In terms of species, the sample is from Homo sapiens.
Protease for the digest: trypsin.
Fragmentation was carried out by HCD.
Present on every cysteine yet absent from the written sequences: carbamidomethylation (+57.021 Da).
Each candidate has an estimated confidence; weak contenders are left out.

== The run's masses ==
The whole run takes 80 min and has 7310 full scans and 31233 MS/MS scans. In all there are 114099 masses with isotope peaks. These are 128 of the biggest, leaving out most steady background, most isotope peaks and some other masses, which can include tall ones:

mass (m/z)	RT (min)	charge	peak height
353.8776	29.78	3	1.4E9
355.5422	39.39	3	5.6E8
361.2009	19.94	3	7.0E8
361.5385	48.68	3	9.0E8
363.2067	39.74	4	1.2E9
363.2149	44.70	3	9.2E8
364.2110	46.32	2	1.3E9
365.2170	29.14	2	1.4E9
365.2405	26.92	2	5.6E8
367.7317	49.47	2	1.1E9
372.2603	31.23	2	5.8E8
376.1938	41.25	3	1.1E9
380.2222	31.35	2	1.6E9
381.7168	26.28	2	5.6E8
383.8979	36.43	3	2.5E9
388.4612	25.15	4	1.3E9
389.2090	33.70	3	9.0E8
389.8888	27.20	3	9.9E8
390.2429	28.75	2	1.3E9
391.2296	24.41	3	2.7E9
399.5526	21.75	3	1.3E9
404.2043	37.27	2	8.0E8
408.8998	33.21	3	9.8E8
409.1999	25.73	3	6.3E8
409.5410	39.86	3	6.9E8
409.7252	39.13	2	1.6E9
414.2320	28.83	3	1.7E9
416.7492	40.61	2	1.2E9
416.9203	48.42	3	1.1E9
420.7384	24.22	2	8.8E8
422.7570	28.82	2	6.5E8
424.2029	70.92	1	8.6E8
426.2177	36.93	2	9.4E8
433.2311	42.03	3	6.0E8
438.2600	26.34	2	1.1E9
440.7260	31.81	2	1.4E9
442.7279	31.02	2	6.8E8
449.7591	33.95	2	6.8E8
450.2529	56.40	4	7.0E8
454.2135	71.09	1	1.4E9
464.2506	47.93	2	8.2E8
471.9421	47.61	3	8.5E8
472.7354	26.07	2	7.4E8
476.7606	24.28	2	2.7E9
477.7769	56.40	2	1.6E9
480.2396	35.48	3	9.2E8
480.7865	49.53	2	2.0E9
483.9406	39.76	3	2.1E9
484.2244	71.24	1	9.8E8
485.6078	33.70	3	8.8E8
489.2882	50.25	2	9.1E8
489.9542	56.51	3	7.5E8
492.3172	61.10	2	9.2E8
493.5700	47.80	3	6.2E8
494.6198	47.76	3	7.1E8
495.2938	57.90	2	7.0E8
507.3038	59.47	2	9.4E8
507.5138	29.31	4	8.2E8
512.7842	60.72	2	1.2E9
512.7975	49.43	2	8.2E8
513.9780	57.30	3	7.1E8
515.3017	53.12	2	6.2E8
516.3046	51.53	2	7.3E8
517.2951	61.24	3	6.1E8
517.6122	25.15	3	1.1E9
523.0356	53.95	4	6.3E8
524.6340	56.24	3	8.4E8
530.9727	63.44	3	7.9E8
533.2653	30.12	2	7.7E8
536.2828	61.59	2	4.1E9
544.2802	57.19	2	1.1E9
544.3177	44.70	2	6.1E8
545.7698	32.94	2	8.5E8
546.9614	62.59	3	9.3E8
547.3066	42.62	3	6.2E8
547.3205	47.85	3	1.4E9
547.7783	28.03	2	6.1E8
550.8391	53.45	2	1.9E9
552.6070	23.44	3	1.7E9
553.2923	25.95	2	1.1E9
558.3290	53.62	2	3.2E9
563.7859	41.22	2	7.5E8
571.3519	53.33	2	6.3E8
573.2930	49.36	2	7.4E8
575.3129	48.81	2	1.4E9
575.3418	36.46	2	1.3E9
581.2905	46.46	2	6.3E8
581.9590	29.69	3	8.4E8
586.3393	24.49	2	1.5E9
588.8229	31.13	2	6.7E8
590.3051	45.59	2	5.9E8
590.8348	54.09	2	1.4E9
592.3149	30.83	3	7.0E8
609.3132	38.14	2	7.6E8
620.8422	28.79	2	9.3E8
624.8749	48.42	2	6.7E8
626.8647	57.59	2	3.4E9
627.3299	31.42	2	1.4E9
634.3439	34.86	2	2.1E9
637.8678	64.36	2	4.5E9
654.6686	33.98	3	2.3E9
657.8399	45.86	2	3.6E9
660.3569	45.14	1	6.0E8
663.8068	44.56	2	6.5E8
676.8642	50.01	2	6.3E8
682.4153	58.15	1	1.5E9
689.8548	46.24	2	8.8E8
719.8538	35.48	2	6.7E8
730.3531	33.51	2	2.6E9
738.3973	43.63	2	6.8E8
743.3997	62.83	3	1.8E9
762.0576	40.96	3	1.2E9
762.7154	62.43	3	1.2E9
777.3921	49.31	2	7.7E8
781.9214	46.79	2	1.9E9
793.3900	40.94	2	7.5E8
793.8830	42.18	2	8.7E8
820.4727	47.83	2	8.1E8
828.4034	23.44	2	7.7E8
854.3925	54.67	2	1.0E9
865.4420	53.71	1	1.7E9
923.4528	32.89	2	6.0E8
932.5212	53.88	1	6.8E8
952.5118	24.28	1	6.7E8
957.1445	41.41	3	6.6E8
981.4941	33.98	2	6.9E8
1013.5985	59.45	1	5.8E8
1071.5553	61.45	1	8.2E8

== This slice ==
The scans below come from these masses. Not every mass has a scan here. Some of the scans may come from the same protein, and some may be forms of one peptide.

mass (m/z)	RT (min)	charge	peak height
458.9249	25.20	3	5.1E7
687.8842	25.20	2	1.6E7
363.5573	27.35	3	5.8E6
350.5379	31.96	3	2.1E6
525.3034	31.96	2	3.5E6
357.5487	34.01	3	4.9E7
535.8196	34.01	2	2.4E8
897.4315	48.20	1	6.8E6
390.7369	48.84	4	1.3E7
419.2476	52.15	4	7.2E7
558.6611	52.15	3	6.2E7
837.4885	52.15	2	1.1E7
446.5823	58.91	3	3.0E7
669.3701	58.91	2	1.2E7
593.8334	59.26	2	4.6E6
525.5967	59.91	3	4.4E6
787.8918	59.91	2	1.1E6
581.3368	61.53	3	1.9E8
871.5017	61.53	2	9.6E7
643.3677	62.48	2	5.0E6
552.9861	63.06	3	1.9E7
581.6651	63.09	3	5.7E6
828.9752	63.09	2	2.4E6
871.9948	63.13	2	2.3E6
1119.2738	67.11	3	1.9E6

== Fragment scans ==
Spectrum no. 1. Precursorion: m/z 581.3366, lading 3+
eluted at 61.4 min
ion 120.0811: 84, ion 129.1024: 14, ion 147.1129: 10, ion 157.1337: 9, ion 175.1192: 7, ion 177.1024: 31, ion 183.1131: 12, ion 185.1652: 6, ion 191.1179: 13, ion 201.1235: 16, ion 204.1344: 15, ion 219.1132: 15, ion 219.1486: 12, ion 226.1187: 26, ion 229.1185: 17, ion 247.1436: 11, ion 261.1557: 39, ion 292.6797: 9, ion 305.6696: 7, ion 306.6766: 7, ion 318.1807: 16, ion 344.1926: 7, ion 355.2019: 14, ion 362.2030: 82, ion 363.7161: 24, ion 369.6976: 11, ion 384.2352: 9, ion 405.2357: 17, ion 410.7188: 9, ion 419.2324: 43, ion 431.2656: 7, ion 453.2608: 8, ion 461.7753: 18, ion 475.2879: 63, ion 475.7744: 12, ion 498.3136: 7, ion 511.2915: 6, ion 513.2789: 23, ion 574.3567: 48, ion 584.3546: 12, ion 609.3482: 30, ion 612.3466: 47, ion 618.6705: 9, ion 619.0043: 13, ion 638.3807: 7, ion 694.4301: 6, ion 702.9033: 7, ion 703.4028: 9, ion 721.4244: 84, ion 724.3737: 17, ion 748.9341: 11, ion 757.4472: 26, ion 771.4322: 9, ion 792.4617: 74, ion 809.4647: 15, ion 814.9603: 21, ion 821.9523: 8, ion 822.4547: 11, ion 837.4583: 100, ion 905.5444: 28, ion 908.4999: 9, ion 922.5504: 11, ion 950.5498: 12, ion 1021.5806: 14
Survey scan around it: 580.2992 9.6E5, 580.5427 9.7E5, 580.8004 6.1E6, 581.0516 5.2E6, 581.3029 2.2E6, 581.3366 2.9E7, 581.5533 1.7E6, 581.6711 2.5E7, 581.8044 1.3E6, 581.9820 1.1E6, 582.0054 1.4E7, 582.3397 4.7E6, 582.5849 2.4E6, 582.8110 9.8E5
Peak identities: 147.1129 y1 | 204.1344 y2 | 261.1557 y3 | 362.2030 y4 | 475.2879 y5 | 574.3567 y6 | 721.4244 y7 | 792.4617 y8 | 905.5444 y9 | 757.4472 y14(2+) | 814.9603 y15(2+) | 229.1185 b2 | 513.2789 b4 | 612.3466 b5 | 306.6766 b5(2+) | 355.2019 b6(2+) | 837.4583 b7 | 419.2324 b7(2+) | 950.5498 b8 | 475.7744 b8(2+) | 1021.5806 b9 | 511.2915 b9(2+) | 129.1024 y1-H2O | 344.1926 y4-H2O | 748.9341 y14-NH3(2+) | 410.7188 b7-NH3(2+) | 201.1235 a2 | 584.3546 a5 | 809.4647 a7 | 922.5504 a8 | 191.1179 internal-AF-CO | 219.1132 internal-AF | 219.1486 internal-FV-CO | 226.1187 internal-PQ | 247.1436 internal-FV | 318.1807 internal-AFV | 384.2352 internal-QRV | 431.2656 internal-IAFV | 120.0811 imm F
Top hit: LDQRVPQIAFVITGGK (99%)
Source protein: Collagen alpha-3(VI) chain (COL6A3, P12111)

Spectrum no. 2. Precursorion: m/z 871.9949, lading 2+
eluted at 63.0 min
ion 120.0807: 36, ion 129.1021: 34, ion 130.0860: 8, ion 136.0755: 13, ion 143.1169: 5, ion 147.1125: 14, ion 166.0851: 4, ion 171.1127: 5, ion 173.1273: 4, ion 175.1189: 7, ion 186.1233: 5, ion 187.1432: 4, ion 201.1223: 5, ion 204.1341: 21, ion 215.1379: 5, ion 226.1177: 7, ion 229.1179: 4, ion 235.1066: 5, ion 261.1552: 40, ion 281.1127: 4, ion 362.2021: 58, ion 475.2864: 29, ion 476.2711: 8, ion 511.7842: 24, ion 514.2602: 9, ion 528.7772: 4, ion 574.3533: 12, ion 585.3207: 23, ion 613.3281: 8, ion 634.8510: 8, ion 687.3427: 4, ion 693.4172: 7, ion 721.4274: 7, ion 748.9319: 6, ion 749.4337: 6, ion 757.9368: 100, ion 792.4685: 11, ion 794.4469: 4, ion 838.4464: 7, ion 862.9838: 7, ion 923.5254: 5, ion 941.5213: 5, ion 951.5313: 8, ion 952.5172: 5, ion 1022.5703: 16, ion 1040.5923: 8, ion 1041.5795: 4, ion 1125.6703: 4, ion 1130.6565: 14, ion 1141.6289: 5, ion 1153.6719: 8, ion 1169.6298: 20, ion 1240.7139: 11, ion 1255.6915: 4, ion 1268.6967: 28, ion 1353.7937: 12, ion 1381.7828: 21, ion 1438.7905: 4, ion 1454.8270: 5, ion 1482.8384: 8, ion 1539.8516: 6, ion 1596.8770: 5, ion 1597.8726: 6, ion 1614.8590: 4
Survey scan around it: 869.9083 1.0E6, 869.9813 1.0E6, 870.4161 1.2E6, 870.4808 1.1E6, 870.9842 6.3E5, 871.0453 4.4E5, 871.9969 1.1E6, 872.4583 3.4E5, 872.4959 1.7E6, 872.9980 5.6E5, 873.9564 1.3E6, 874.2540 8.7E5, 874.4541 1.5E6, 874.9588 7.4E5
Against scan 1, the neutral mass is about 0.99 Da heavier. Shared peaks include scan 1's y1, y2, y3, y4, y5, y6, y7 and y8. Shifted by that mass, divided by the ion's charge: that scan's b4 to 514.2602, b5 to 613.3281, b7 to 838.4464, b8 to 951.5313, b8(2+) to 476.2711.
Peak identities: 147.1125 y1 | 204.1341 y2 | 261.1552 y3 | 362.2021 y4 | 475.2864 y5 | 574.3533 y6 | 721.4274 y7 | 792.4685 y8 | 1130.6565 y11 | 693.4172 y13(2+) | 757.9368 y14(2+) | 229.1179 b2 | 514.2602 b4 | 613.3281 b5 | 838.4464 b7 | 951.5313 b8 | 476.2711 b8(2+) | 1022.5703 b9 | 511.7842 b9(2+) | 1169.6298 b10 | 585.3207 b10(2+) | 1268.6967 b11 | 634.8510 b11(2+) | 1381.7828 b12 | 1482.8384 b13 | 1539.8516 b14 | 1596.8770 b15 | 129.1021 y1-H2O | 130.0860 y1-NH3 | 186.1233 y2-H2O | 748.9319 y14-H2O(2+) | 749.4337 y14-NH3(2+) | 201.1223 a2 | 923.5254 a8 | 1141.6289 a10 | 1353.7937 a12 | 1454.8270 a13 | 862.9838 parent-H2O(2+) | 187.1432 internal-IT-CO | 215.1379 internal-IT | 226.1177 internal-PQ | 120.0807 imm F | 1597.8726 b15 isotope
Top hit: LDQ(deam)RVPQIAFVITGGK (99%)
Source protein: Collagen alpha-3(VI) chain (COL6A3, P12111)

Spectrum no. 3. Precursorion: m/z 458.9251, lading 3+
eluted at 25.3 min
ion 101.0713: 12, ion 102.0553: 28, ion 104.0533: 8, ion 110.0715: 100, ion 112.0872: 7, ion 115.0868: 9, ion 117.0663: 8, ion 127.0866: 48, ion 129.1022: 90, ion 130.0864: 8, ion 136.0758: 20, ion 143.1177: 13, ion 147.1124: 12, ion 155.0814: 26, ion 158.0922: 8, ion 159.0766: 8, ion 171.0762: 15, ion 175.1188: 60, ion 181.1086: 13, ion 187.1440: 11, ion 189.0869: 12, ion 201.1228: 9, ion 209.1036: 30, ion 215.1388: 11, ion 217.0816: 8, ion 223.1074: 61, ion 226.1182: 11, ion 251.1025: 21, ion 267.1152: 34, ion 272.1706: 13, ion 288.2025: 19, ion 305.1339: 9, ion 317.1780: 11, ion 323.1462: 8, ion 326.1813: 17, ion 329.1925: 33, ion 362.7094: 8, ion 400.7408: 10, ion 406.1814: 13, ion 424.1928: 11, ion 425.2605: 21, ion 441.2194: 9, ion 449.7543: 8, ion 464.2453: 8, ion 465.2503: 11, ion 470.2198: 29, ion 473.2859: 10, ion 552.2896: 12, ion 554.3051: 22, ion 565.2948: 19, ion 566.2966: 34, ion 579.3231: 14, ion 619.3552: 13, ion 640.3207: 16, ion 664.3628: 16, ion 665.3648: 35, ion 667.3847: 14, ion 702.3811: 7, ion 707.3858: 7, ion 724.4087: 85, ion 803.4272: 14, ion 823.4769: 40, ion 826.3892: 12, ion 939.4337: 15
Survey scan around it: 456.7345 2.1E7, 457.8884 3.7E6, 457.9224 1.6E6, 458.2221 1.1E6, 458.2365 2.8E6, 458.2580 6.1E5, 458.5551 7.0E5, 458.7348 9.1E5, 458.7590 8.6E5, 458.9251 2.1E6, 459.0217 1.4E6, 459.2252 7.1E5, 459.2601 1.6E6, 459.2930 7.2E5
Peak identities: 175.1188 y1 | 288.2025 y2 | 425.2605 y3 | 554.3051 y4 | 667.3847 y5 | 724.4087 y6 | 362.7094 y6(2+) | 823.4769 y7 | 619.3552 y11(2+) | 209.1036 b2 | 323.1462 b3 | 424.1928 b4 | 552.2896 b5 | 326.1813 b6(2+) | 158.0922 y1-NH3 | 707.3858 y6-NH3 | 305.1339 b3-H2O | 406.1814 b4-H2O | 317.1780 b6-H2O(2+) | 181.1086 a2 | 102.0553 imm E | 110.0715 imm H | 112.0872 imm R-NH3
Top hit: HANTKVGLEHLR (99%)
Source protein: Collagen alpha-3(VI) chain (COL6A3, P12111)

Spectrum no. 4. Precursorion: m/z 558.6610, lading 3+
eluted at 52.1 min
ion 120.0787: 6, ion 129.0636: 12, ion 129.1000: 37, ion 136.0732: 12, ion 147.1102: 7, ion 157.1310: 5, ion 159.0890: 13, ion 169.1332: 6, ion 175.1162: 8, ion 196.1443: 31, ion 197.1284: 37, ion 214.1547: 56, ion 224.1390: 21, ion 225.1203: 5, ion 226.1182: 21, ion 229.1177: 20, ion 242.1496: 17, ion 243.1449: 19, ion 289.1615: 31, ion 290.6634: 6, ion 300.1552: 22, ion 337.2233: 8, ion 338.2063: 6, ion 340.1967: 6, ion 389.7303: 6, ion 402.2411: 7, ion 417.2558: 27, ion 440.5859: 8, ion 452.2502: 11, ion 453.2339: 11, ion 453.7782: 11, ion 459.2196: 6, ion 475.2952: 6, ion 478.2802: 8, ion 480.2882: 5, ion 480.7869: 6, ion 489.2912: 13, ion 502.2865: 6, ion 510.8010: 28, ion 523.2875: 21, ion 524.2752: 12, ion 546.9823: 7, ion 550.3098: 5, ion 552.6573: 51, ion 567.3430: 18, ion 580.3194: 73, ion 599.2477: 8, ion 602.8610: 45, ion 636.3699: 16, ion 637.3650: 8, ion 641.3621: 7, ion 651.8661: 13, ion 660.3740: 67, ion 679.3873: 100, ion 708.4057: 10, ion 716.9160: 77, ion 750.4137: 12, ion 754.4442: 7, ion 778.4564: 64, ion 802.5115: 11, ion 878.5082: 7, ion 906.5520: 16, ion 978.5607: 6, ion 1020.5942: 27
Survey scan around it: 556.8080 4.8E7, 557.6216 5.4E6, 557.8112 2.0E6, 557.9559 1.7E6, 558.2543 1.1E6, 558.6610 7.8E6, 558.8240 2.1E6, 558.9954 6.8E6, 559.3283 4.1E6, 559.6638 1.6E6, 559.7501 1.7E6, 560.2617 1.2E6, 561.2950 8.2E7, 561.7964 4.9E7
Peak identities: 175.1162 y1 | 289.1615 y3 | 417.2558 y4 | 580.3194 y5 | 290.6634 y5(2+) | 679.3873 y6 | 340.1967 y6(2+) | 778.4564 y7 | 389.7303 y7(2+) | 906.5520 y8 | 453.7782 y8(2+) | 1020.5942 y9 | 510.8010 y9(2+) | 567.3430 y10(2+) | 602.8610 y11(2+) | 660.3740 y12(2+) | 440.5859 y12(3+) | 716.9160 y13(2+) | 478.2802 y13(3+) | 242.1496 b2 | 502.2865 y9-NH3(2+) | 651.8661 y12-NH3(2+) | 708.4057 y13-NH3(2+) | 224.1390 b2-H2O | 225.1203 b2-NH3 | 337.2233 b3-H2O | 338.2063 b3-NH3 | 452.2502 b4-H2O | 453.2339 b4-NH3 | 523.2875 b5-H2O | 524.2752 b5-NH3 | 636.3699 b6-H2O | 750.4137 b7-H2O | 878.5082 b8-H2O | 978.5607 b9-NH3 | 489.2912 b9-H2O(2+) | 214.1547 a2 | 552.6573 parent-H2O(3+) | 229.1177 internal-ID | 243.1449 internal-NK | 300.1552 internal-IDA | 136.0732 imm Y
Top hit: QIIDAINKVVYKGGR (99%)
Source protein: Collagen alpha-3(VI) chain (COL6A3, P12111)

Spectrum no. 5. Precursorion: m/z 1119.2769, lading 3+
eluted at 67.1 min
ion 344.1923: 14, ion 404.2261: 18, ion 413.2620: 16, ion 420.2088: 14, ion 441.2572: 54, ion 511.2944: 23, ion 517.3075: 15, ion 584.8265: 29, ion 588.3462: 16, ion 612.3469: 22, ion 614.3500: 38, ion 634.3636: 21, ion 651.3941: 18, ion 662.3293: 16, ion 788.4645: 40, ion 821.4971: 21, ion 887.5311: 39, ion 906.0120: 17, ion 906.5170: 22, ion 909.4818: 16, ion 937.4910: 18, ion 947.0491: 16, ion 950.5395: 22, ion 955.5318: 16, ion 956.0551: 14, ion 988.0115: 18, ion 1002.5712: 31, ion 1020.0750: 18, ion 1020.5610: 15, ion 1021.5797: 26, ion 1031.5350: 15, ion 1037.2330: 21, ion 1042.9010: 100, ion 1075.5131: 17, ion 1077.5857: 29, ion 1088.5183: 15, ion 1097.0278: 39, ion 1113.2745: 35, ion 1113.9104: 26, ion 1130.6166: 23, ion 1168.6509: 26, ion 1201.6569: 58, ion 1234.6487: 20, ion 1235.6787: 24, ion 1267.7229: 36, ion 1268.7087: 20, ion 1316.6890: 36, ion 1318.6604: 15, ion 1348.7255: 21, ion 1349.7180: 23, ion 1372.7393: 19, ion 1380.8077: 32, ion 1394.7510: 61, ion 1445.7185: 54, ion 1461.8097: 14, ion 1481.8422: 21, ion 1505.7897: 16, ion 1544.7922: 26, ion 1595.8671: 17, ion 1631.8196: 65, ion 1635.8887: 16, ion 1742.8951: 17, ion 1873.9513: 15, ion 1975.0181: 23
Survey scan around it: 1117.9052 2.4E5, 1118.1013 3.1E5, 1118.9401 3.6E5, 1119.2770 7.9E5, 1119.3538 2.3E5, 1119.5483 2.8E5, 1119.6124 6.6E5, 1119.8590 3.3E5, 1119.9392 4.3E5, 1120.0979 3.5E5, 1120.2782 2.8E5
Peak identities: 404.2261 y3 | 517.3075 y4 | 588.3462 y5 | 788.4645 y7 | 887.5311 y8 | 1002.5712 y9 | 1130.6166 y10 | 1201.6569 y11 | 1316.6890 y12 | 1445.7185 y13 | 1544.7922 y14 | 1631.8196 y15 | 1873.9513 y18 | 937.4910 y18(2+) | 1975.0181 y19 | 988.0115 y19(2+) | 1042.9010 y29(3+) | 612.3469 b5 | 950.5395 b8 | 1021.5797 b9 | 511.2944 b9(2+) | 1168.6509 b10 | 584.8265 b10(2+) | 1267.7229 b11 | 634.3636 b11(2+) | 1380.8077 b12 | 1481.8422 b13 | 1595.8671 b15 | 906.0120 b17(2+) | 955.5318 b18(2+) | 1020.0750 b19(2+) | 1077.5857 b20(2+) | 1234.6487 b23(2+) | 1742.8951 y16-NH3 | 947.0491 b18-NH3(2+) | 1113.2745 parent-NH3(3+) | 344.1923 internal-TGGK | 906.5170 b17(2+) isotope
Top hit: LDQRVPQIAFVITGGKSVEDAQDVSLALTQR isolated at M+1 (99%)
Source protein: Collagen alpha-3(VI) chain (COL6A3, P12111)

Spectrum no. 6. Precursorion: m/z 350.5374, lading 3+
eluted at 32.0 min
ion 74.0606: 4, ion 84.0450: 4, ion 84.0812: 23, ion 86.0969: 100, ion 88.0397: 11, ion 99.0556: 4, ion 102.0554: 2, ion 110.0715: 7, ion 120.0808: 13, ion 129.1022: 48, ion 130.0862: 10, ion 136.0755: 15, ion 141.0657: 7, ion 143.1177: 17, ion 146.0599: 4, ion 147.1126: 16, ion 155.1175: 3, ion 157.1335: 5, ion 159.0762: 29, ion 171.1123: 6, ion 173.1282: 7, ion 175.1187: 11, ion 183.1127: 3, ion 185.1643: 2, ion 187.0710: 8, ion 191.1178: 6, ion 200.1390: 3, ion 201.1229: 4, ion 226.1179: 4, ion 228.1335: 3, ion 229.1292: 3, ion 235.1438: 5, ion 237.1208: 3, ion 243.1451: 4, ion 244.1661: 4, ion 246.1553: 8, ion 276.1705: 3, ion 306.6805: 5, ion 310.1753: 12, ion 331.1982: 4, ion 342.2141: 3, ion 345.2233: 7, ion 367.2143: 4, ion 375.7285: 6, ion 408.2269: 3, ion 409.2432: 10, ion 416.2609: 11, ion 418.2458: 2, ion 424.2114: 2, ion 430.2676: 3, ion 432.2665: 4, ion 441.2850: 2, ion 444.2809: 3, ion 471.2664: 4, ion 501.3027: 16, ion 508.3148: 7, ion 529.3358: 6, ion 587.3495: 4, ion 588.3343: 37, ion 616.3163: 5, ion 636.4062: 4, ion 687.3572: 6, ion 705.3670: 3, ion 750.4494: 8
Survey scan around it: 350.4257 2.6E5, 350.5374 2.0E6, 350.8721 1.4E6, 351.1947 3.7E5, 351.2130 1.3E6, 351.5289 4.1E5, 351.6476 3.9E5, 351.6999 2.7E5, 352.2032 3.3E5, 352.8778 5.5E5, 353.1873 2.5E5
Peak identities: 147.1126 y1 | 74.0606 y1(2+) | 310.1753 y2 | 409.2432 y3 | 508.3148 y4 | 636.4062 y5 | 750.4494 y6 | 375.7285 y6(2+) | 432.2665 y7(2+) | 187.0710 b2 | 129.1022 y1-H2O | 130.0862 y1-NH3 | 367.2143 y6-NH3(2+) | 88.0397 a1 | 159.0762 a2 | 200.1390 internal-IN-CO | 228.1335 internal-IN | 243.1451 internal-NK | 342.2141 internal-NKV | 84.0812 imm K-NH3 | 86.0969 imm L/I | 136.0755 imm Y
Top hit: DAINKVVYK (99%)
Source protein: Collagen alpha-3(VI) chain (COL6A3, P12111)

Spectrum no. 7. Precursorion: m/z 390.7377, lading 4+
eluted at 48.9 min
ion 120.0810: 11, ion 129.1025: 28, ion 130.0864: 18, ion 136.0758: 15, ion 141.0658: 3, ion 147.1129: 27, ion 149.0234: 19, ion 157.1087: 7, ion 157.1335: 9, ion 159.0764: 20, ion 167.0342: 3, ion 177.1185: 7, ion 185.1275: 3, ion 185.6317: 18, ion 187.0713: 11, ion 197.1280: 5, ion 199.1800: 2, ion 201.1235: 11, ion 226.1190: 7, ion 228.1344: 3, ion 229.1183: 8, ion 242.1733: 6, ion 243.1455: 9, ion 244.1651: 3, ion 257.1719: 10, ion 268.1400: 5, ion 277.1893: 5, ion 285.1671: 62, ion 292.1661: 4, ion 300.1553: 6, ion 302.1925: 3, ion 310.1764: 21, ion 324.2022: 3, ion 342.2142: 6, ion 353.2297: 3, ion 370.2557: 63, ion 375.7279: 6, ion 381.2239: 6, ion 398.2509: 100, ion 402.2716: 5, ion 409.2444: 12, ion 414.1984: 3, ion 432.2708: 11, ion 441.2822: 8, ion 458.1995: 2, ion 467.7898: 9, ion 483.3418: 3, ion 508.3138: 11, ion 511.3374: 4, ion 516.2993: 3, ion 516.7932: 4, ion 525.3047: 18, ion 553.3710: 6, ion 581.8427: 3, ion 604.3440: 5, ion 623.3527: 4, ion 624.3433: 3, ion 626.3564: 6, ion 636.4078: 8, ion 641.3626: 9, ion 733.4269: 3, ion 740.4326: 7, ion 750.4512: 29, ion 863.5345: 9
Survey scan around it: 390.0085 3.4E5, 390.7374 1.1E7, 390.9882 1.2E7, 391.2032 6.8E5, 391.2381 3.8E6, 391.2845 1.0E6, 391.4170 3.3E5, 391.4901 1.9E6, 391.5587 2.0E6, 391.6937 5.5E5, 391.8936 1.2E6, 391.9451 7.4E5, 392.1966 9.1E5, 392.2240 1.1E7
Against scan 6, the neutral mass is about 510.33 Da heavier. The peaks in common include scan 6's y1, y2, y3, y4, y5, y6, y6(2+) and y7(2+).
Peak identities: 147.1129 y1 | 310.1764 y2 | 409.2444 y3 | 508.3138 y4 | 636.4078 y5 | 750.4512 y6 | 375.7279 y6(2+) | 863.5345 y7 | 432.2708 y7(2+) | 467.7898 y8(2+) | 525.3047 y9(2+) | 581.8427 y10(2+) | 285.1671 b2 | 398.2509 b3 | 511.3374 b4 | 626.3564 b5 | 129.1025 y1-H2O | 130.0864 y1-NH3 | 292.1661 y2-H2O | 733.4269 y6-NH3 | 516.2993 y9-H2O(2+) | 516.7932 y9-NH3(2+) | 268.1400 b2-NH3 | 381.2239 b3-NH3 | 257.1719 a2 | 370.2557 a3 | 483.3418 a4 | 157.1335 internal-AI-CO | 159.0764 internal-DA-CO | 185.1275 internal-AI | 187.0713 internal-DA | 201.1235 internal-ID-CO | 228.1344 internal-IN | 229.1183 internal-ID | 243.1455 internal-NK | 300.1553 internal-IDA | 342.2142 internal-NKV | 414.1984 internal-DAIN | 441.2822 internal-NKVV | 136.0758 imm Y
Top hit: RQIIDAINKVVYK (99%)
Source protein: Collagen alpha-3(VI) chain (COL6A3, P12111)

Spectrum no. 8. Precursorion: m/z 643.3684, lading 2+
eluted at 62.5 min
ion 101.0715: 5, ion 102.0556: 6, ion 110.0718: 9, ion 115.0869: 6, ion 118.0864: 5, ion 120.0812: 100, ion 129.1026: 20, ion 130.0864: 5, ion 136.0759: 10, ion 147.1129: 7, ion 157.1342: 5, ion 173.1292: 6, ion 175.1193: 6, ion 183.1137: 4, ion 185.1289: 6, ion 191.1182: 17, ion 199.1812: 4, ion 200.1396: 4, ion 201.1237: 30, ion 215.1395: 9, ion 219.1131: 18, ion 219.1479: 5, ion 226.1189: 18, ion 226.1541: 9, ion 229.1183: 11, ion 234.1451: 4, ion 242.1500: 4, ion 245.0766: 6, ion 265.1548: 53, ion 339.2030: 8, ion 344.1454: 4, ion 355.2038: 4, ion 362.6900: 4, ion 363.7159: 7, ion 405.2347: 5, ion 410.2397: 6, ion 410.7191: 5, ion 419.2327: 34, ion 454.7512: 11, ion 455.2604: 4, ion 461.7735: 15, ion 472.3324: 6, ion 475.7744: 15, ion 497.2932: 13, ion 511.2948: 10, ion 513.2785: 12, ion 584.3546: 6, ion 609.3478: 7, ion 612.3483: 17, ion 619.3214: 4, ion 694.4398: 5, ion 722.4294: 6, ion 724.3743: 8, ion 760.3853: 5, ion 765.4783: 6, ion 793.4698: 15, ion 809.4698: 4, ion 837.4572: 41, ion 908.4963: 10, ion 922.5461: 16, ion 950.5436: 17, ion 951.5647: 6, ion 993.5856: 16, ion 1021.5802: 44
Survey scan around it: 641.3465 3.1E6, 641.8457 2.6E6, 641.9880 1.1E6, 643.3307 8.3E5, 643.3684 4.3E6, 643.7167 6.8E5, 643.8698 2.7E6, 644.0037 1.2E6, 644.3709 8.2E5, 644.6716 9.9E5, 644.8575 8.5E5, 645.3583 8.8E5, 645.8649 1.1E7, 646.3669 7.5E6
Compared with scan 1, this peptide measures about 456.27 Da lighter. Shared peaks include scan 1's b5, b6(2+), b7, b7(2+), b8, b8(2+), b9 and b9(2+). Moved by the same mass: scan 1's y6 to 118.0864 (y1 here), y7 to 265.1548 (y2 here).
Peak identities: 118.0864 y1 | 265.1548 y2 | 229.1183 b2 | 513.2785 b4 | 612.3483 b5 | 355.2038 b6(2+) | 837.4572 b7 | 419.2327 b7(2+) | 950.5436 b8 | 475.7744 b8(2+) | 1021.5802 b9 | 511.2948 b9(2+) | 410.7191 b7-NH3(2+) | 201.1237 a2 | 584.3546 a5 | 922.5461 a8 | 993.5856 a9 | 157.1342 internal-IA-CO | 185.1289 internal-IA | 191.1182 internal-AF-CO | 219.1131 internal-AF | 226.1189 internal-PQ | 242.1500 internal-QI | 339.2030 internal-PQI | 410.2397 internal-PQIA | 101.0715 imm Q | 120.0812 imm F
Top hit: LDQRVPQIAFV (99%)
Source protein: Collagen alpha-3(VI) chain (COL6A3, P12111)

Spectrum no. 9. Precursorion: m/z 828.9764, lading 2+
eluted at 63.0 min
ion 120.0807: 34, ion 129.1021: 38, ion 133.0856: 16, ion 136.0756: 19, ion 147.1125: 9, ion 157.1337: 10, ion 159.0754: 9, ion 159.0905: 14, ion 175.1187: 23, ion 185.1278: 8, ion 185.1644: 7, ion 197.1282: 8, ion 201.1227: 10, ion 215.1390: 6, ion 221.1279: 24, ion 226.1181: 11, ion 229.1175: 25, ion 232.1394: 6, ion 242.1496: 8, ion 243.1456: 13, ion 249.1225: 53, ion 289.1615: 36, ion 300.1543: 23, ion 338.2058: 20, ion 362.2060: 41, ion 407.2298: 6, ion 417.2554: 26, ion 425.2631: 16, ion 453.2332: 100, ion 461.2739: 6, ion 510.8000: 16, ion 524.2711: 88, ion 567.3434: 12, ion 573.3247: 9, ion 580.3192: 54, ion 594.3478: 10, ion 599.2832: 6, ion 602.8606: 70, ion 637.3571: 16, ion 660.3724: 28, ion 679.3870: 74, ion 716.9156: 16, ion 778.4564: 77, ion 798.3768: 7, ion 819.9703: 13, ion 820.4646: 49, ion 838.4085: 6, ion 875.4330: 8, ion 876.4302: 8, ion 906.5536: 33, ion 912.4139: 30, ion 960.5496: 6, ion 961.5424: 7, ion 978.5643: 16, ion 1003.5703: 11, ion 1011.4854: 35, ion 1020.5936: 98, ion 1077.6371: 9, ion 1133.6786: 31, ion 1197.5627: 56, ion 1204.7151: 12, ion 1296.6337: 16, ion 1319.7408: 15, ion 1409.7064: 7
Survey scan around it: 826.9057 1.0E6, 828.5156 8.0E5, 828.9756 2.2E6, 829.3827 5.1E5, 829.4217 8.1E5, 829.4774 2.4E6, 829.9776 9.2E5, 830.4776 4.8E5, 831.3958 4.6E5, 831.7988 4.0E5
Relative to scan 4, the neutral mass is about 17.02 Da lighter. Recurring here: that scan's y7, y8, y9, y9(2+), y10(2+), y11(2+), y12(2+) and y13(2+).
Peak identities: 175.1187 y1 | 232.1394 y2 | 289.1615 y3 | 417.2554 y4 | 580.3192 y5 | 679.3870 y6 | 778.4564 y7 | 906.5536 y8 | 1020.5936 y9 | 510.8000 y9(2+) | 1133.6786 y10 | 567.3434 y10(2+) | 1204.7151 y11 | 602.8606 y11(2+) | 1319.7408 y12 | 660.3724 y12(2+) | 716.9156 y13(2+) | 338.2058 b3 | 453.2332 b4 | 524.2711 b5 | 637.3571 b6 | 978.5643 b9 | 1077.6371 b10 | 1003.5703 y9-NH3 | 594.3478 y11-NH3(2+) | 960.5496 b9-H2O | 961.5424 b9-NH3 | 197.1282 a2 | 819.9703 parent-H2O(2+) | 820.4646 parent-NH3(2+) | 157.1337 internal-AI-CO | 185.1278 internal-AI | 201.1227 internal-ID-CO | 229.1175 internal-ID | 243.1456 internal-NK | 300.1543 internal-IDA | 136.0756 imm Y
Top hit: (pyro)-QIIDAINKVVYKGGR (99%)
Source protein: Collagen alpha-3(VI) chain (COL6A3, P12111)
Likely interfering peptide: TFLVWVNEEDHLR (2+), giving 249.1225 b2 | 362.2060 b3 | 425.2631 y3 | 461.2739 b4 | 798.3768 y6 | 912.4139 y7 | 1011.4854 y8 | 1197.5627 y9 | 1296.6337 y10 | 1409.7064 y11

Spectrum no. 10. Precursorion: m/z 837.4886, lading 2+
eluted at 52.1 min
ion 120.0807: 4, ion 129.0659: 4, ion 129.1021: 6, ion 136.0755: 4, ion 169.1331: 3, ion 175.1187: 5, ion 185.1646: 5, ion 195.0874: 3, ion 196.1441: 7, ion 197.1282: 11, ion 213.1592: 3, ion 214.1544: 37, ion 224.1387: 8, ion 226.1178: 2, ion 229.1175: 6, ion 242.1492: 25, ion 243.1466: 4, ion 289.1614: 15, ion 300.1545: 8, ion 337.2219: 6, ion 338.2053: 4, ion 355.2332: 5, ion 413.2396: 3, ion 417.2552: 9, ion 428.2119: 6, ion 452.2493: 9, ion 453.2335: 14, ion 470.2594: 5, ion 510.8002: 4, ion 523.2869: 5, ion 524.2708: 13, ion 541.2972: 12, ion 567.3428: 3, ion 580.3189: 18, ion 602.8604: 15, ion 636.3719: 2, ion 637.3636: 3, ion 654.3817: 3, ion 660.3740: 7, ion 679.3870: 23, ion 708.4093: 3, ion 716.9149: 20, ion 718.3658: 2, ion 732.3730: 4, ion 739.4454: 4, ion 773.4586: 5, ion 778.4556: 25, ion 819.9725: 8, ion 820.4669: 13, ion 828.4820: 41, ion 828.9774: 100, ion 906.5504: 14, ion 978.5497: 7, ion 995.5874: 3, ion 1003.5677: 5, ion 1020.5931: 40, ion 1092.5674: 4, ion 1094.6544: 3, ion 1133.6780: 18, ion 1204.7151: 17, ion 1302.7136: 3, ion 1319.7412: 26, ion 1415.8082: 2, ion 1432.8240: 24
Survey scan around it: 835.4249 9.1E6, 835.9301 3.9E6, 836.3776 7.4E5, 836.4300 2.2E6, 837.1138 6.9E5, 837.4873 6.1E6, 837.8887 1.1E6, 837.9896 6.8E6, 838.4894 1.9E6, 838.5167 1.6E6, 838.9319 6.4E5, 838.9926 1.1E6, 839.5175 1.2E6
The same neutral mass as scan 4, at another charge and at about the same time. Recurring here: scan 4's y7, y8, y9, y9(2+), y10(2+), y11(2+), y12(2+) and y13(2+).
Peak identities: 175.1187 y1 | 289.1614 y3 | 417.2552 y4 | 580.3189 y5 | 679.3870 y6 | 778.4556 y7 | 906.5504 y8 | 1020.5931 y9 | 510.8002 y9(2+) | 1133.6780 y10 | 567.3428 y10(2+) | 1204.7151 y11 | 602.8604 y11(2+) | 1319.7412 y12 | 660.3740 y12(2+) | 1432.8240 y13 | 716.9149 y13(2+) | 773.4586 y14(2+) | 242.1492 b2 | 355.2332 b3 | 470.2594 b4 | 541.2972 b5 | 654.3817 b6 | 995.5874 b9 | 1094.6544 b10 | 1003.5677 y9-NH3 | 1302.7136 y12-NH3 | 1415.8082 y13-NH3 | 708.4093 y13-NH3(2+) | 224.1387 b2-H2O | 337.2219 b3-H2O | 338.2053 b3-NH3 | 452.2493 b4-H2O | 453.2335 b4-NH3 | 523.2869 b5-H2O | 524.2708 b5-NH3 | 636.3719 b6-H2O | 214.1544 a2 | 828.4820 parent-H2O(2+) | 828.9774 parent-NH3(2+) | 229.1175 internal-ID | 243.1466 internal-NK | 300.1545 internal-IDA | 413.2396 internal-IIDA | 136.0755 imm Y
Top hit: QIIDAINKVVYKGGR (99%)
Source protein: Collagen alpha-3(VI) chain (COL6A3, P12111)

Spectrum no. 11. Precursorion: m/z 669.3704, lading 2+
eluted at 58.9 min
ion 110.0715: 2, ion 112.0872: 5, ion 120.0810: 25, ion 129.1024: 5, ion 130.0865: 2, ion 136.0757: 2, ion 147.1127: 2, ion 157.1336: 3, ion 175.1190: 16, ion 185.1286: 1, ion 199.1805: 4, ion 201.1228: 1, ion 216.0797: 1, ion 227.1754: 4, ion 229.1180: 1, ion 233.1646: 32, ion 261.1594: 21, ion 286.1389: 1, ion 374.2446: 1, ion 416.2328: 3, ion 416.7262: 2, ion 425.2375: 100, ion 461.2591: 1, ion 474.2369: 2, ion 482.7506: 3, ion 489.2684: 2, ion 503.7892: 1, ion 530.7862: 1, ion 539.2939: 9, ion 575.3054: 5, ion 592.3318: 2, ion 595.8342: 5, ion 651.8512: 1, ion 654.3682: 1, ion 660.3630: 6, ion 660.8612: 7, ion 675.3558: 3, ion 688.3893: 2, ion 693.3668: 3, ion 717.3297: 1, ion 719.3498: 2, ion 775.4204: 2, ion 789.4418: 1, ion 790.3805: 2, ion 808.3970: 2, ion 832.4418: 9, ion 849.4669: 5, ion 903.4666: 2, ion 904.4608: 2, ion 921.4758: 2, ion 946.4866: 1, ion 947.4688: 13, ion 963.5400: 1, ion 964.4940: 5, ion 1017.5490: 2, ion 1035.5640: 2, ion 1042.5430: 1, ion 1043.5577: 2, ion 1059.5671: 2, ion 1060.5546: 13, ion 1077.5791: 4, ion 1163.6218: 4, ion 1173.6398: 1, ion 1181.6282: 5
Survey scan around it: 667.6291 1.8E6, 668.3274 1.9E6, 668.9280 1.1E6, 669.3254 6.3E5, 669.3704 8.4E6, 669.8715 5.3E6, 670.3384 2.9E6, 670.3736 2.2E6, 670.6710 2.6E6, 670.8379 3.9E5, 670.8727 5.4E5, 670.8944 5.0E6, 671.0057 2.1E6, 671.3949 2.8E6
Peak identities: 175.1190 y1 | 592.3318 y4 | 849.4669 y7 | 425.2375 y7(2+) | 964.4940 y8 | 482.7506 y8(2+) | 1077.5791 y9 | 539.2939 y9(2+) | 595.8342 y10(2+) | 261.1594 b2 | 374.2446 b3 | 489.2684 b4 | 1163.6218 b10 | 461.2591 y3-NH3 | 575.3054 y4-NH3 | 688.3893 y5-NH3 | 775.4204 y6-NH3 | 832.4418 y7-NH3 | 416.2328 y7-H2O(2+) | 416.7262 y7-NH3(2+) | 946.4866 y8-H2O | 947.4688 y8-NH3 | 474.2369 y8-NH3(2+) | 1059.5671 y9-H2O | 1060.5546 y9-NH3 | 1173.6398 y10-NH3 | 233.1646 a2 | 660.3630 parent-H2O(2+) | 660.8612 parent-NH3(2+) | 199.1805 internal-LL-CO | 201.1228 internal-SI | 227.1754 internal-LL | 229.1180 internal-LD | 286.1389 internal-LDG | 112.0872 imm R-NH3 | 120.0810 imm F
Top hit: FLLDGSINFRR (99%)
Source protein: Collagen alpha-3(VI) chain (COL6A3, P12111)

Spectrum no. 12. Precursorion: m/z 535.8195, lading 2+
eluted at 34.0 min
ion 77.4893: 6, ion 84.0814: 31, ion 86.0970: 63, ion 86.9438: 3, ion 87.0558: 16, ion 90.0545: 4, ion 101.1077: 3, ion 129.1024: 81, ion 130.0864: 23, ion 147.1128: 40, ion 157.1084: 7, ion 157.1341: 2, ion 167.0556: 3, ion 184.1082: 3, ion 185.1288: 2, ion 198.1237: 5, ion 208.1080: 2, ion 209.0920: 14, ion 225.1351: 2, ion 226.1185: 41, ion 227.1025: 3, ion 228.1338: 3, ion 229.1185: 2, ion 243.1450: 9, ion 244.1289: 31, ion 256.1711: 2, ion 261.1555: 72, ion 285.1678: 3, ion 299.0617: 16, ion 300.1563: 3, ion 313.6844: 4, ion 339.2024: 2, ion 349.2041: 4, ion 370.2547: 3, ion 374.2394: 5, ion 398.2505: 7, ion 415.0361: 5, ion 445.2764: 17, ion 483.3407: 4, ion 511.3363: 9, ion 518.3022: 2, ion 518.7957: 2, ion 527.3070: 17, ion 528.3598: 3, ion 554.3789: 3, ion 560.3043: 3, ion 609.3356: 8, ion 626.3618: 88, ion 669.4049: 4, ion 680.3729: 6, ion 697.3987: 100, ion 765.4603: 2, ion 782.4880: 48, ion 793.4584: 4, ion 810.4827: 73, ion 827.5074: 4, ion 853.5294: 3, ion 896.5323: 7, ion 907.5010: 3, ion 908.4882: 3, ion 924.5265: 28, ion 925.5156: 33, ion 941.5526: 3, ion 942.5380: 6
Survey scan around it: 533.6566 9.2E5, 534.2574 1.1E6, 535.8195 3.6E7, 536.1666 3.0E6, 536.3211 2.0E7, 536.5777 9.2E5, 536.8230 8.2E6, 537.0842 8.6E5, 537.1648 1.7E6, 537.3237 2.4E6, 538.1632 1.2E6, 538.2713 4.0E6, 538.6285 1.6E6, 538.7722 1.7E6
Compared with scan 7, this peptide measures about 489.30 Da lighter. The peaks in common include scan 7's b2, b3, b4, b5 and y1. Shifted by that mass: scan 7's y6 to 261.1555 (y2 here), y7 to 374.2394 (y3 here).
Peak identities: 147.1128 y1 | 261.1555 y2 | 374.2394 y3 | 445.2764 y4 | 560.3043 y5 | 285.1678 b2 | 398.2505 b3 | 511.3363 b4 | 256.1711 b4(2+) | 626.3618 b5 | 313.6844 b5(2+) | 697.3987 b6 | 349.2041 b6(2+) | 810.4827 b7 | 924.5265 b8 | 129.1024 y1-H2O | 130.0864 y1-NH3 | 243.1450 y2-H2O | 244.1289 y2-NH3 | 609.3356 b5-NH3 | 680.3729 b6-NH3 | 793.4584 b7-NH3 | 907.5010 b8-NH3 | 370.2547 a3 | 483.3407 a4 | 669.4049 a6 | 782.4880 a7 | 896.5323 a8 | 527.3070 parent-NH3(2+) | 157.1341 internal-AI-CO | 185.1288 internal-AI | 228.1338 internal-IN | 229.1185 internal-ID | 300.1563 internal-IDA | 84.0814 imm K-NH3 | 86.0970 imm L/I | 87.0558 imm N | 101.1077 imm K
Top hit: RQIIDAINK (99%)
Source protein: Collagen alpha-3(VI) chain (COL6A3, P12111)

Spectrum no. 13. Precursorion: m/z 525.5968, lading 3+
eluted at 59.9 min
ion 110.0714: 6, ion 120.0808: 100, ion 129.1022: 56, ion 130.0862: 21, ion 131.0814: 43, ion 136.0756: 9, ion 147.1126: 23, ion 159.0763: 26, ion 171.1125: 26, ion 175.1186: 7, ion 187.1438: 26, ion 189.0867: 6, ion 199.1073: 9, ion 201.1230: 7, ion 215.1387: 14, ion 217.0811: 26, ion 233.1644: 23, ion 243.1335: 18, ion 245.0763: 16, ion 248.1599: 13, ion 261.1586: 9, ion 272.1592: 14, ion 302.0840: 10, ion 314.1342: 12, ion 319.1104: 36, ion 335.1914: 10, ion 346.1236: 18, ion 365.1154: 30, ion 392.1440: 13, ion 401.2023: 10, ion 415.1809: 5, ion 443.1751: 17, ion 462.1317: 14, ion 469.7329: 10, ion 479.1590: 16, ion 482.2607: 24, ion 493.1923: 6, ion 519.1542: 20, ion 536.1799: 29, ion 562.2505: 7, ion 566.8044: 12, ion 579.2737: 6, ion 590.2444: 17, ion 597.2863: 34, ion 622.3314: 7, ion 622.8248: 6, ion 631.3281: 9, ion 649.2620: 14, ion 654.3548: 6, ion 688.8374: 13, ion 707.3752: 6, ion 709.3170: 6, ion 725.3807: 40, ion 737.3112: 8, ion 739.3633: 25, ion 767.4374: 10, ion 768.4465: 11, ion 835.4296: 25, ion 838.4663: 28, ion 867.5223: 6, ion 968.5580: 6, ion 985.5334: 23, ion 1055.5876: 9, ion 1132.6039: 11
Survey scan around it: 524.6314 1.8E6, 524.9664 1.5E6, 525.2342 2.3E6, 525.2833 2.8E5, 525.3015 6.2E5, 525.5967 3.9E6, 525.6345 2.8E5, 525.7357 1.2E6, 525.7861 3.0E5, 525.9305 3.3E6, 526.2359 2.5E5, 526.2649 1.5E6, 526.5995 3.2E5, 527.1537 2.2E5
Peak identities: 147.1126 y1 | 248.1599 y2 | 335.1914 y3 | 482.2607 y4 | 597.2863 y5 | 725.3807 y6 | 838.4663 y7 | 985.5334 y8 | 1132.6039 y9 | 566.8044 y9(2+) | 631.3281 y10(2+) | 688.8374 y11(2+) | 739.3633 y12(2+) | 199.1073 b2 | 314.1342 b3 | 443.1751 b4 | 590.2444 b5 | 737.3112 b6 | 129.1022 y1-H2O | 130.0862 y1-NH3 | 579.2737 y5-H2O | 707.3752 y6-H2O | 171.1125 a2 | 415.1809 a4 | 562.2505 a5 | 709.3170 a6 | 189.0867 internal-ST | 217.0811 internal-TD | 233.1644 internal-FL-CO | 245.0763 internal-DE | 261.1586 internal-FL | 346.1236 internal-TDE | 392.1440 internal-DEF | 493.1923 internal-TDEF | 120.0808 imm F
Top hit: PTDEFFLKDFSTK (99%)
Source protein: Collagen alpha-3(VI) chain (COL6A3, P12111)

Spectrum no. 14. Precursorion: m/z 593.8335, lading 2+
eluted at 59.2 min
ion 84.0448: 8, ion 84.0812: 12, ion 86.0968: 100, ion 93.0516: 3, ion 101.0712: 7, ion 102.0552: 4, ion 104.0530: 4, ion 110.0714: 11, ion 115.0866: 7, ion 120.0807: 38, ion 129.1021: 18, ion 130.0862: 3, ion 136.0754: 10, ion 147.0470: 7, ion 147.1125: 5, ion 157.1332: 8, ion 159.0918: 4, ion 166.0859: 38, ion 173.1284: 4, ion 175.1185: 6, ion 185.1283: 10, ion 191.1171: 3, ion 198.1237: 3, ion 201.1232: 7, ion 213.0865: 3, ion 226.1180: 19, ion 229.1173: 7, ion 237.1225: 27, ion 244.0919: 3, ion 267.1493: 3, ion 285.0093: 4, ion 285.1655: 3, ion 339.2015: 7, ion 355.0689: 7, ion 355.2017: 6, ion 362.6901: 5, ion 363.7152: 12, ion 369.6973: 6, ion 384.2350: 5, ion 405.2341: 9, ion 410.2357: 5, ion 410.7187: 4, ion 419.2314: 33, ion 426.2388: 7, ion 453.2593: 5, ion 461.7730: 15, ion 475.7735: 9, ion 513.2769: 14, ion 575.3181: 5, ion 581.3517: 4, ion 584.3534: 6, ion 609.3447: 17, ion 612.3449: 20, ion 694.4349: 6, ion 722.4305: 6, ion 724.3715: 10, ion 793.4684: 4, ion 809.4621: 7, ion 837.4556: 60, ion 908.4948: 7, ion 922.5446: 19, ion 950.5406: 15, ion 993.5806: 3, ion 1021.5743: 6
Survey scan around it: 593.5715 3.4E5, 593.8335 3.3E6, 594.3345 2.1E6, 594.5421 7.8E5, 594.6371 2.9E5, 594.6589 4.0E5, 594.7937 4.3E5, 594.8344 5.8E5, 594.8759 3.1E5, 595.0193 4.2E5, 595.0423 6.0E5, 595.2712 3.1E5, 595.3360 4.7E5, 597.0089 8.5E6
Compared with scan 8, this peptide measures about 99.07 Da lighter. Recurring here: that scan's b4, b5, b6(2+), b7, b7(2+), b8, b8(2+) and b9. Moved by the same mass: scan 8's y2 to 166.0859 (y1 here).
Peak identities: 166.0859 y1 | 237.1225 y2 | 575.3181 y5 | 229.1173 b2 | 513.2769 b4 | 612.3449 b5 | 355.2017 b6(2+) | 837.4556 b7 | 419.2314 b7(2+) | 950.5406 b8 | 475.7735 b8(2+) | 1021.5743 b9 | 410.7187 b7-NH3(2+) | 201.1232 a2 | 584.3534 a5 | 809.4621 a7 | 922.5446 a8 | 993.5806 a9 | 157.1332 internal-IA-CO | 185.1283 internal-IA | 198.1237 internal-PQ-CO | 226.1180 internal-PQ | 244.0919 internal-DQ | 285.1655 internal-QR | 339.2015 internal-PQI | 384.2350 internal-QRV | 410.2357 internal-PQIA | 84.0448 imm Q-NH3 | 86.0968 imm L/I | 101.0712 imm Q | 120.0807 imm F
Top hit: LDQRVPQIAF (99%)
Source protein: Collagen alpha-3(VI) chain (COL6A3, P12111)

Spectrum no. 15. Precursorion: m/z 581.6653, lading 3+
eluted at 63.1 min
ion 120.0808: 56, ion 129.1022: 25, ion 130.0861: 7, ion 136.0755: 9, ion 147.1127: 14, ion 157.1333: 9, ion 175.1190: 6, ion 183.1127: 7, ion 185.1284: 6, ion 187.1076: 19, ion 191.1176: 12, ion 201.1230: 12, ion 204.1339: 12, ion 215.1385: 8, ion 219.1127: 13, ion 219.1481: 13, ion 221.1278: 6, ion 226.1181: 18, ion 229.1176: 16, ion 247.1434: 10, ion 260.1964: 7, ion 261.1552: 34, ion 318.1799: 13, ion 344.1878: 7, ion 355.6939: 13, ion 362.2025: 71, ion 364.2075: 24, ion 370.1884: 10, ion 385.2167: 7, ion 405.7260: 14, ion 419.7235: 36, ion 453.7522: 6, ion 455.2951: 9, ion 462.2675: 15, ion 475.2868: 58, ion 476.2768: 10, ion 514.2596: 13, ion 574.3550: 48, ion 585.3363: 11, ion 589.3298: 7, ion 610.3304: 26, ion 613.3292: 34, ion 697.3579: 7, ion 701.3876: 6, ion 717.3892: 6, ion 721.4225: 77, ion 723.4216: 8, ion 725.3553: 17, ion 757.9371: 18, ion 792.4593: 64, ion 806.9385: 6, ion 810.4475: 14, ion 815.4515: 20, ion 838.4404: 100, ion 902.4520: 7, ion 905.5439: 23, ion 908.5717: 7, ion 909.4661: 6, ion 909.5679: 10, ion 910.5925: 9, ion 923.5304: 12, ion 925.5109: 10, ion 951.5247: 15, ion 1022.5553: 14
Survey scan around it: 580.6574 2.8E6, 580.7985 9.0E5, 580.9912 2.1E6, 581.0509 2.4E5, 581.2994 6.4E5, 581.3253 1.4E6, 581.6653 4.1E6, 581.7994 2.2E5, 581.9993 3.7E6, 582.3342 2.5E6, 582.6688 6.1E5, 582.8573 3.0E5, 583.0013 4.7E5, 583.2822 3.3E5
The same neutral mass as scan 2, in a different charge state and at about the same time. The peaks in common include that scan's y2, y3, y4, y5, y6, y7, y8 and y14(2+).
Peak identities: 147.1127 y1 | 204.1339 y2 | 261.1552 y3 | 362.2025 y4 | 475.2868 y5 | 574.3550 y6 | 721.4225 y7 | 792.4593 y8 | 905.5439 y9 | 757.9371 y14(2+) | 815.4515 y15(2+) | 229.1176 b2 | 514.2596 b4 | 613.3292 b5 | 355.6939 b6(2+) | 838.4404 b7 | 419.7235 b7(2+) | 951.5247 b8 | 1022.5553 b9 | 129.1022 y1-H2O | 130.0861 y1-NH3 | 187.1076 y2-NH3 | 806.9385 y15-NH3(2+) | 201.1230 a2 | 585.3363 a5 | 810.4475 a7 | 923.5304 a8 | 157.1333 internal-IA-CO | 185.1284 internal-IA | 191.1176 internal-AF-CO | 215.1385 internal-IT | 219.1127 internal-AF | 219.1481 internal-FV-CO | 226.1181 internal-PQ | 247.1434 internal-FV | 318.1799 internal-AFV | 385.2167 internal-Q(deam)RV | 120.0808 imm F
Top hit: LDQ(deam)RVPQIAFVITGGK (90%)
Source protein: Collagen alpha-3(VI) chain (COL6A3, P12111)

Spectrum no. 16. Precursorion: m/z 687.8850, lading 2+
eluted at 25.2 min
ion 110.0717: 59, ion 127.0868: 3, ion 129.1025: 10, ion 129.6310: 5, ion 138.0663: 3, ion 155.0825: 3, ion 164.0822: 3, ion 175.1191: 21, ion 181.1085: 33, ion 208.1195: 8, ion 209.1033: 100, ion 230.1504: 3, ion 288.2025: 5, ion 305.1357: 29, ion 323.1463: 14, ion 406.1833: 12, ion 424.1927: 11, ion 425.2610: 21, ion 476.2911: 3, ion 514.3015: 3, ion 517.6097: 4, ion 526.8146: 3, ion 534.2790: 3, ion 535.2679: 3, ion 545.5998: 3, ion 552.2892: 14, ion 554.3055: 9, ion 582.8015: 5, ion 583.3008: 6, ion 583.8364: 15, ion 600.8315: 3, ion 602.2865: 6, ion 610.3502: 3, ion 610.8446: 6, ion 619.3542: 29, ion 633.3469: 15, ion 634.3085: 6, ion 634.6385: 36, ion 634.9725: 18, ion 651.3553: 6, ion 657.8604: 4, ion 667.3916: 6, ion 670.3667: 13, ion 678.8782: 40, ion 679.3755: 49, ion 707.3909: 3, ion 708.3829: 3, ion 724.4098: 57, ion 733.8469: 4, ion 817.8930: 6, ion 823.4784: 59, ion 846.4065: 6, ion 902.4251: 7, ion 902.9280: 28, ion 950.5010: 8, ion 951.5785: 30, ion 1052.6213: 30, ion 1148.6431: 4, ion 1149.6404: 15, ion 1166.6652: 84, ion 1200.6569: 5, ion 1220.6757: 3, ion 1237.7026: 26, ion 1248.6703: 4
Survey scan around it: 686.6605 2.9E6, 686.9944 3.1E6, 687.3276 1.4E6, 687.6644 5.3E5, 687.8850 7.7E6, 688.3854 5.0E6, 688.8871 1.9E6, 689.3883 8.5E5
The same neutral mass as scan 3, in a different charge state and at about the same time. Recurring here: scan 3's y1, y2, y3, y4, y5, y6, y7 and y11(2+).
Peak identities: 175.1191 y1 | 288.2025 y2 | 425.2610 y3 | 554.3055 y4 | 667.3916 y5 | 724.4098 y6 | 823.4784 y7 | 951.5785 y8 | 476.2911 y8(2+) | 1052.6213 y9 | 526.8146 y9(2+) | 1166.6652 y10 | 583.8364 y10(2+) | 1237.7026 y11 | 619.3542 y11(2+) | 209.1033 b2 | 323.1463 b3 | 424.1927 b4 | 552.2892 b5 | 651.3553 b6 | 708.3829 b7 | 950.5010 b9 | 1200.6569 b11 | 600.8315 b11(2+) | 707.3909 y6-NH3 | 1149.6404 y10-NH3 | 1220.6757 y11-NH3 | 610.3502 y11-H2O(2+) | 610.8446 y11-NH3(2+) | 305.1357 b3-H2O | 406.1833 b4-H2O | 534.2790 b5-H2O | 535.2679 b5-NH3 | 633.3469 b6-H2O | 181.1085 a2 | 678.8782 parent-H2O(2+) | 679.3755 parent-NH3(2+) | 230.1504 internal-TK | 110.0717 imm H
Top hit: HANTKVGLEHLR (99%)
Source protein: Collagen alpha-3(VI) chain (COL6A3, P12111)

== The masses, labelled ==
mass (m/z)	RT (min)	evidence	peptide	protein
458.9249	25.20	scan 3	HANTKVGLEHLR	COL6A3
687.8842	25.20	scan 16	HANTKVGLEHLR	COL6A3
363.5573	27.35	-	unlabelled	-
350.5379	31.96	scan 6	DAINKVVYK	COL6A3
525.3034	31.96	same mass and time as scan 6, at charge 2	DAINKVVYK	COL6A3
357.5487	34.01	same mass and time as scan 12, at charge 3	RQIIDAINK	COL6A3
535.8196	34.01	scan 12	RQIIDAINK	COL6A3
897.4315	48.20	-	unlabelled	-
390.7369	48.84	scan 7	RQIIDAINKVVYK	COL6A3
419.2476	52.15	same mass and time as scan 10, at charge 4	QIIDAINKVVYKGGR	COL6A3
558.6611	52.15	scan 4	QIIDAINKVVYKGGR	COL6A3
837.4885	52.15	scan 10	QIIDAINKVVYKGGR	COL6A3
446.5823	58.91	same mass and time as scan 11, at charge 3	FLLDGSINFRR	COL6A3
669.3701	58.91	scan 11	FLLDGSINFRR	COL6A3
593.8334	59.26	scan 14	LDQRVPQIAF	COL6A3
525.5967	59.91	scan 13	PTDEFFLKDFSTK	COL6A3
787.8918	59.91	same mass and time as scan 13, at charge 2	PTDEFFLKDFSTK	COL6A3
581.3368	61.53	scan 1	LDQRVPQIAFVITGGK	COL6A3
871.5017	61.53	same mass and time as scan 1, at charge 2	LDQRVPQIAFVITGGK	COL6A3
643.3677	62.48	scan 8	LDQRVPQIAFV	COL6A3
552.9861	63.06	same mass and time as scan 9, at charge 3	(pyro)-QIIDAINKVVYKGGR	COL6A3
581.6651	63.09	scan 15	LDQ(deam)RVPQIAFVITGGK	COL6A3
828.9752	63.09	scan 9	(pyro)-QIIDAINKVVYKGGR	COL6A3
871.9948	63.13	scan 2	LDQ(deam)RVPQIAFVITGGK	COL6A3
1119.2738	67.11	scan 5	LDQRVPQIAFVITGGKSVEDAQDVSLALTQR isolated at M+1	COL6A3

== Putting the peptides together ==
- Scans 1, 2, 3, 4, 5, 6, 7, 8, 9, 10, 11, 12, 13, 14, 15 and 16: 11 peptides of Collagen alpha-3(VI) chain (COL6A3, P12111). These scans cover residues 1642-1652, 1687-1727 and 1739-1769 of its 3177 residues.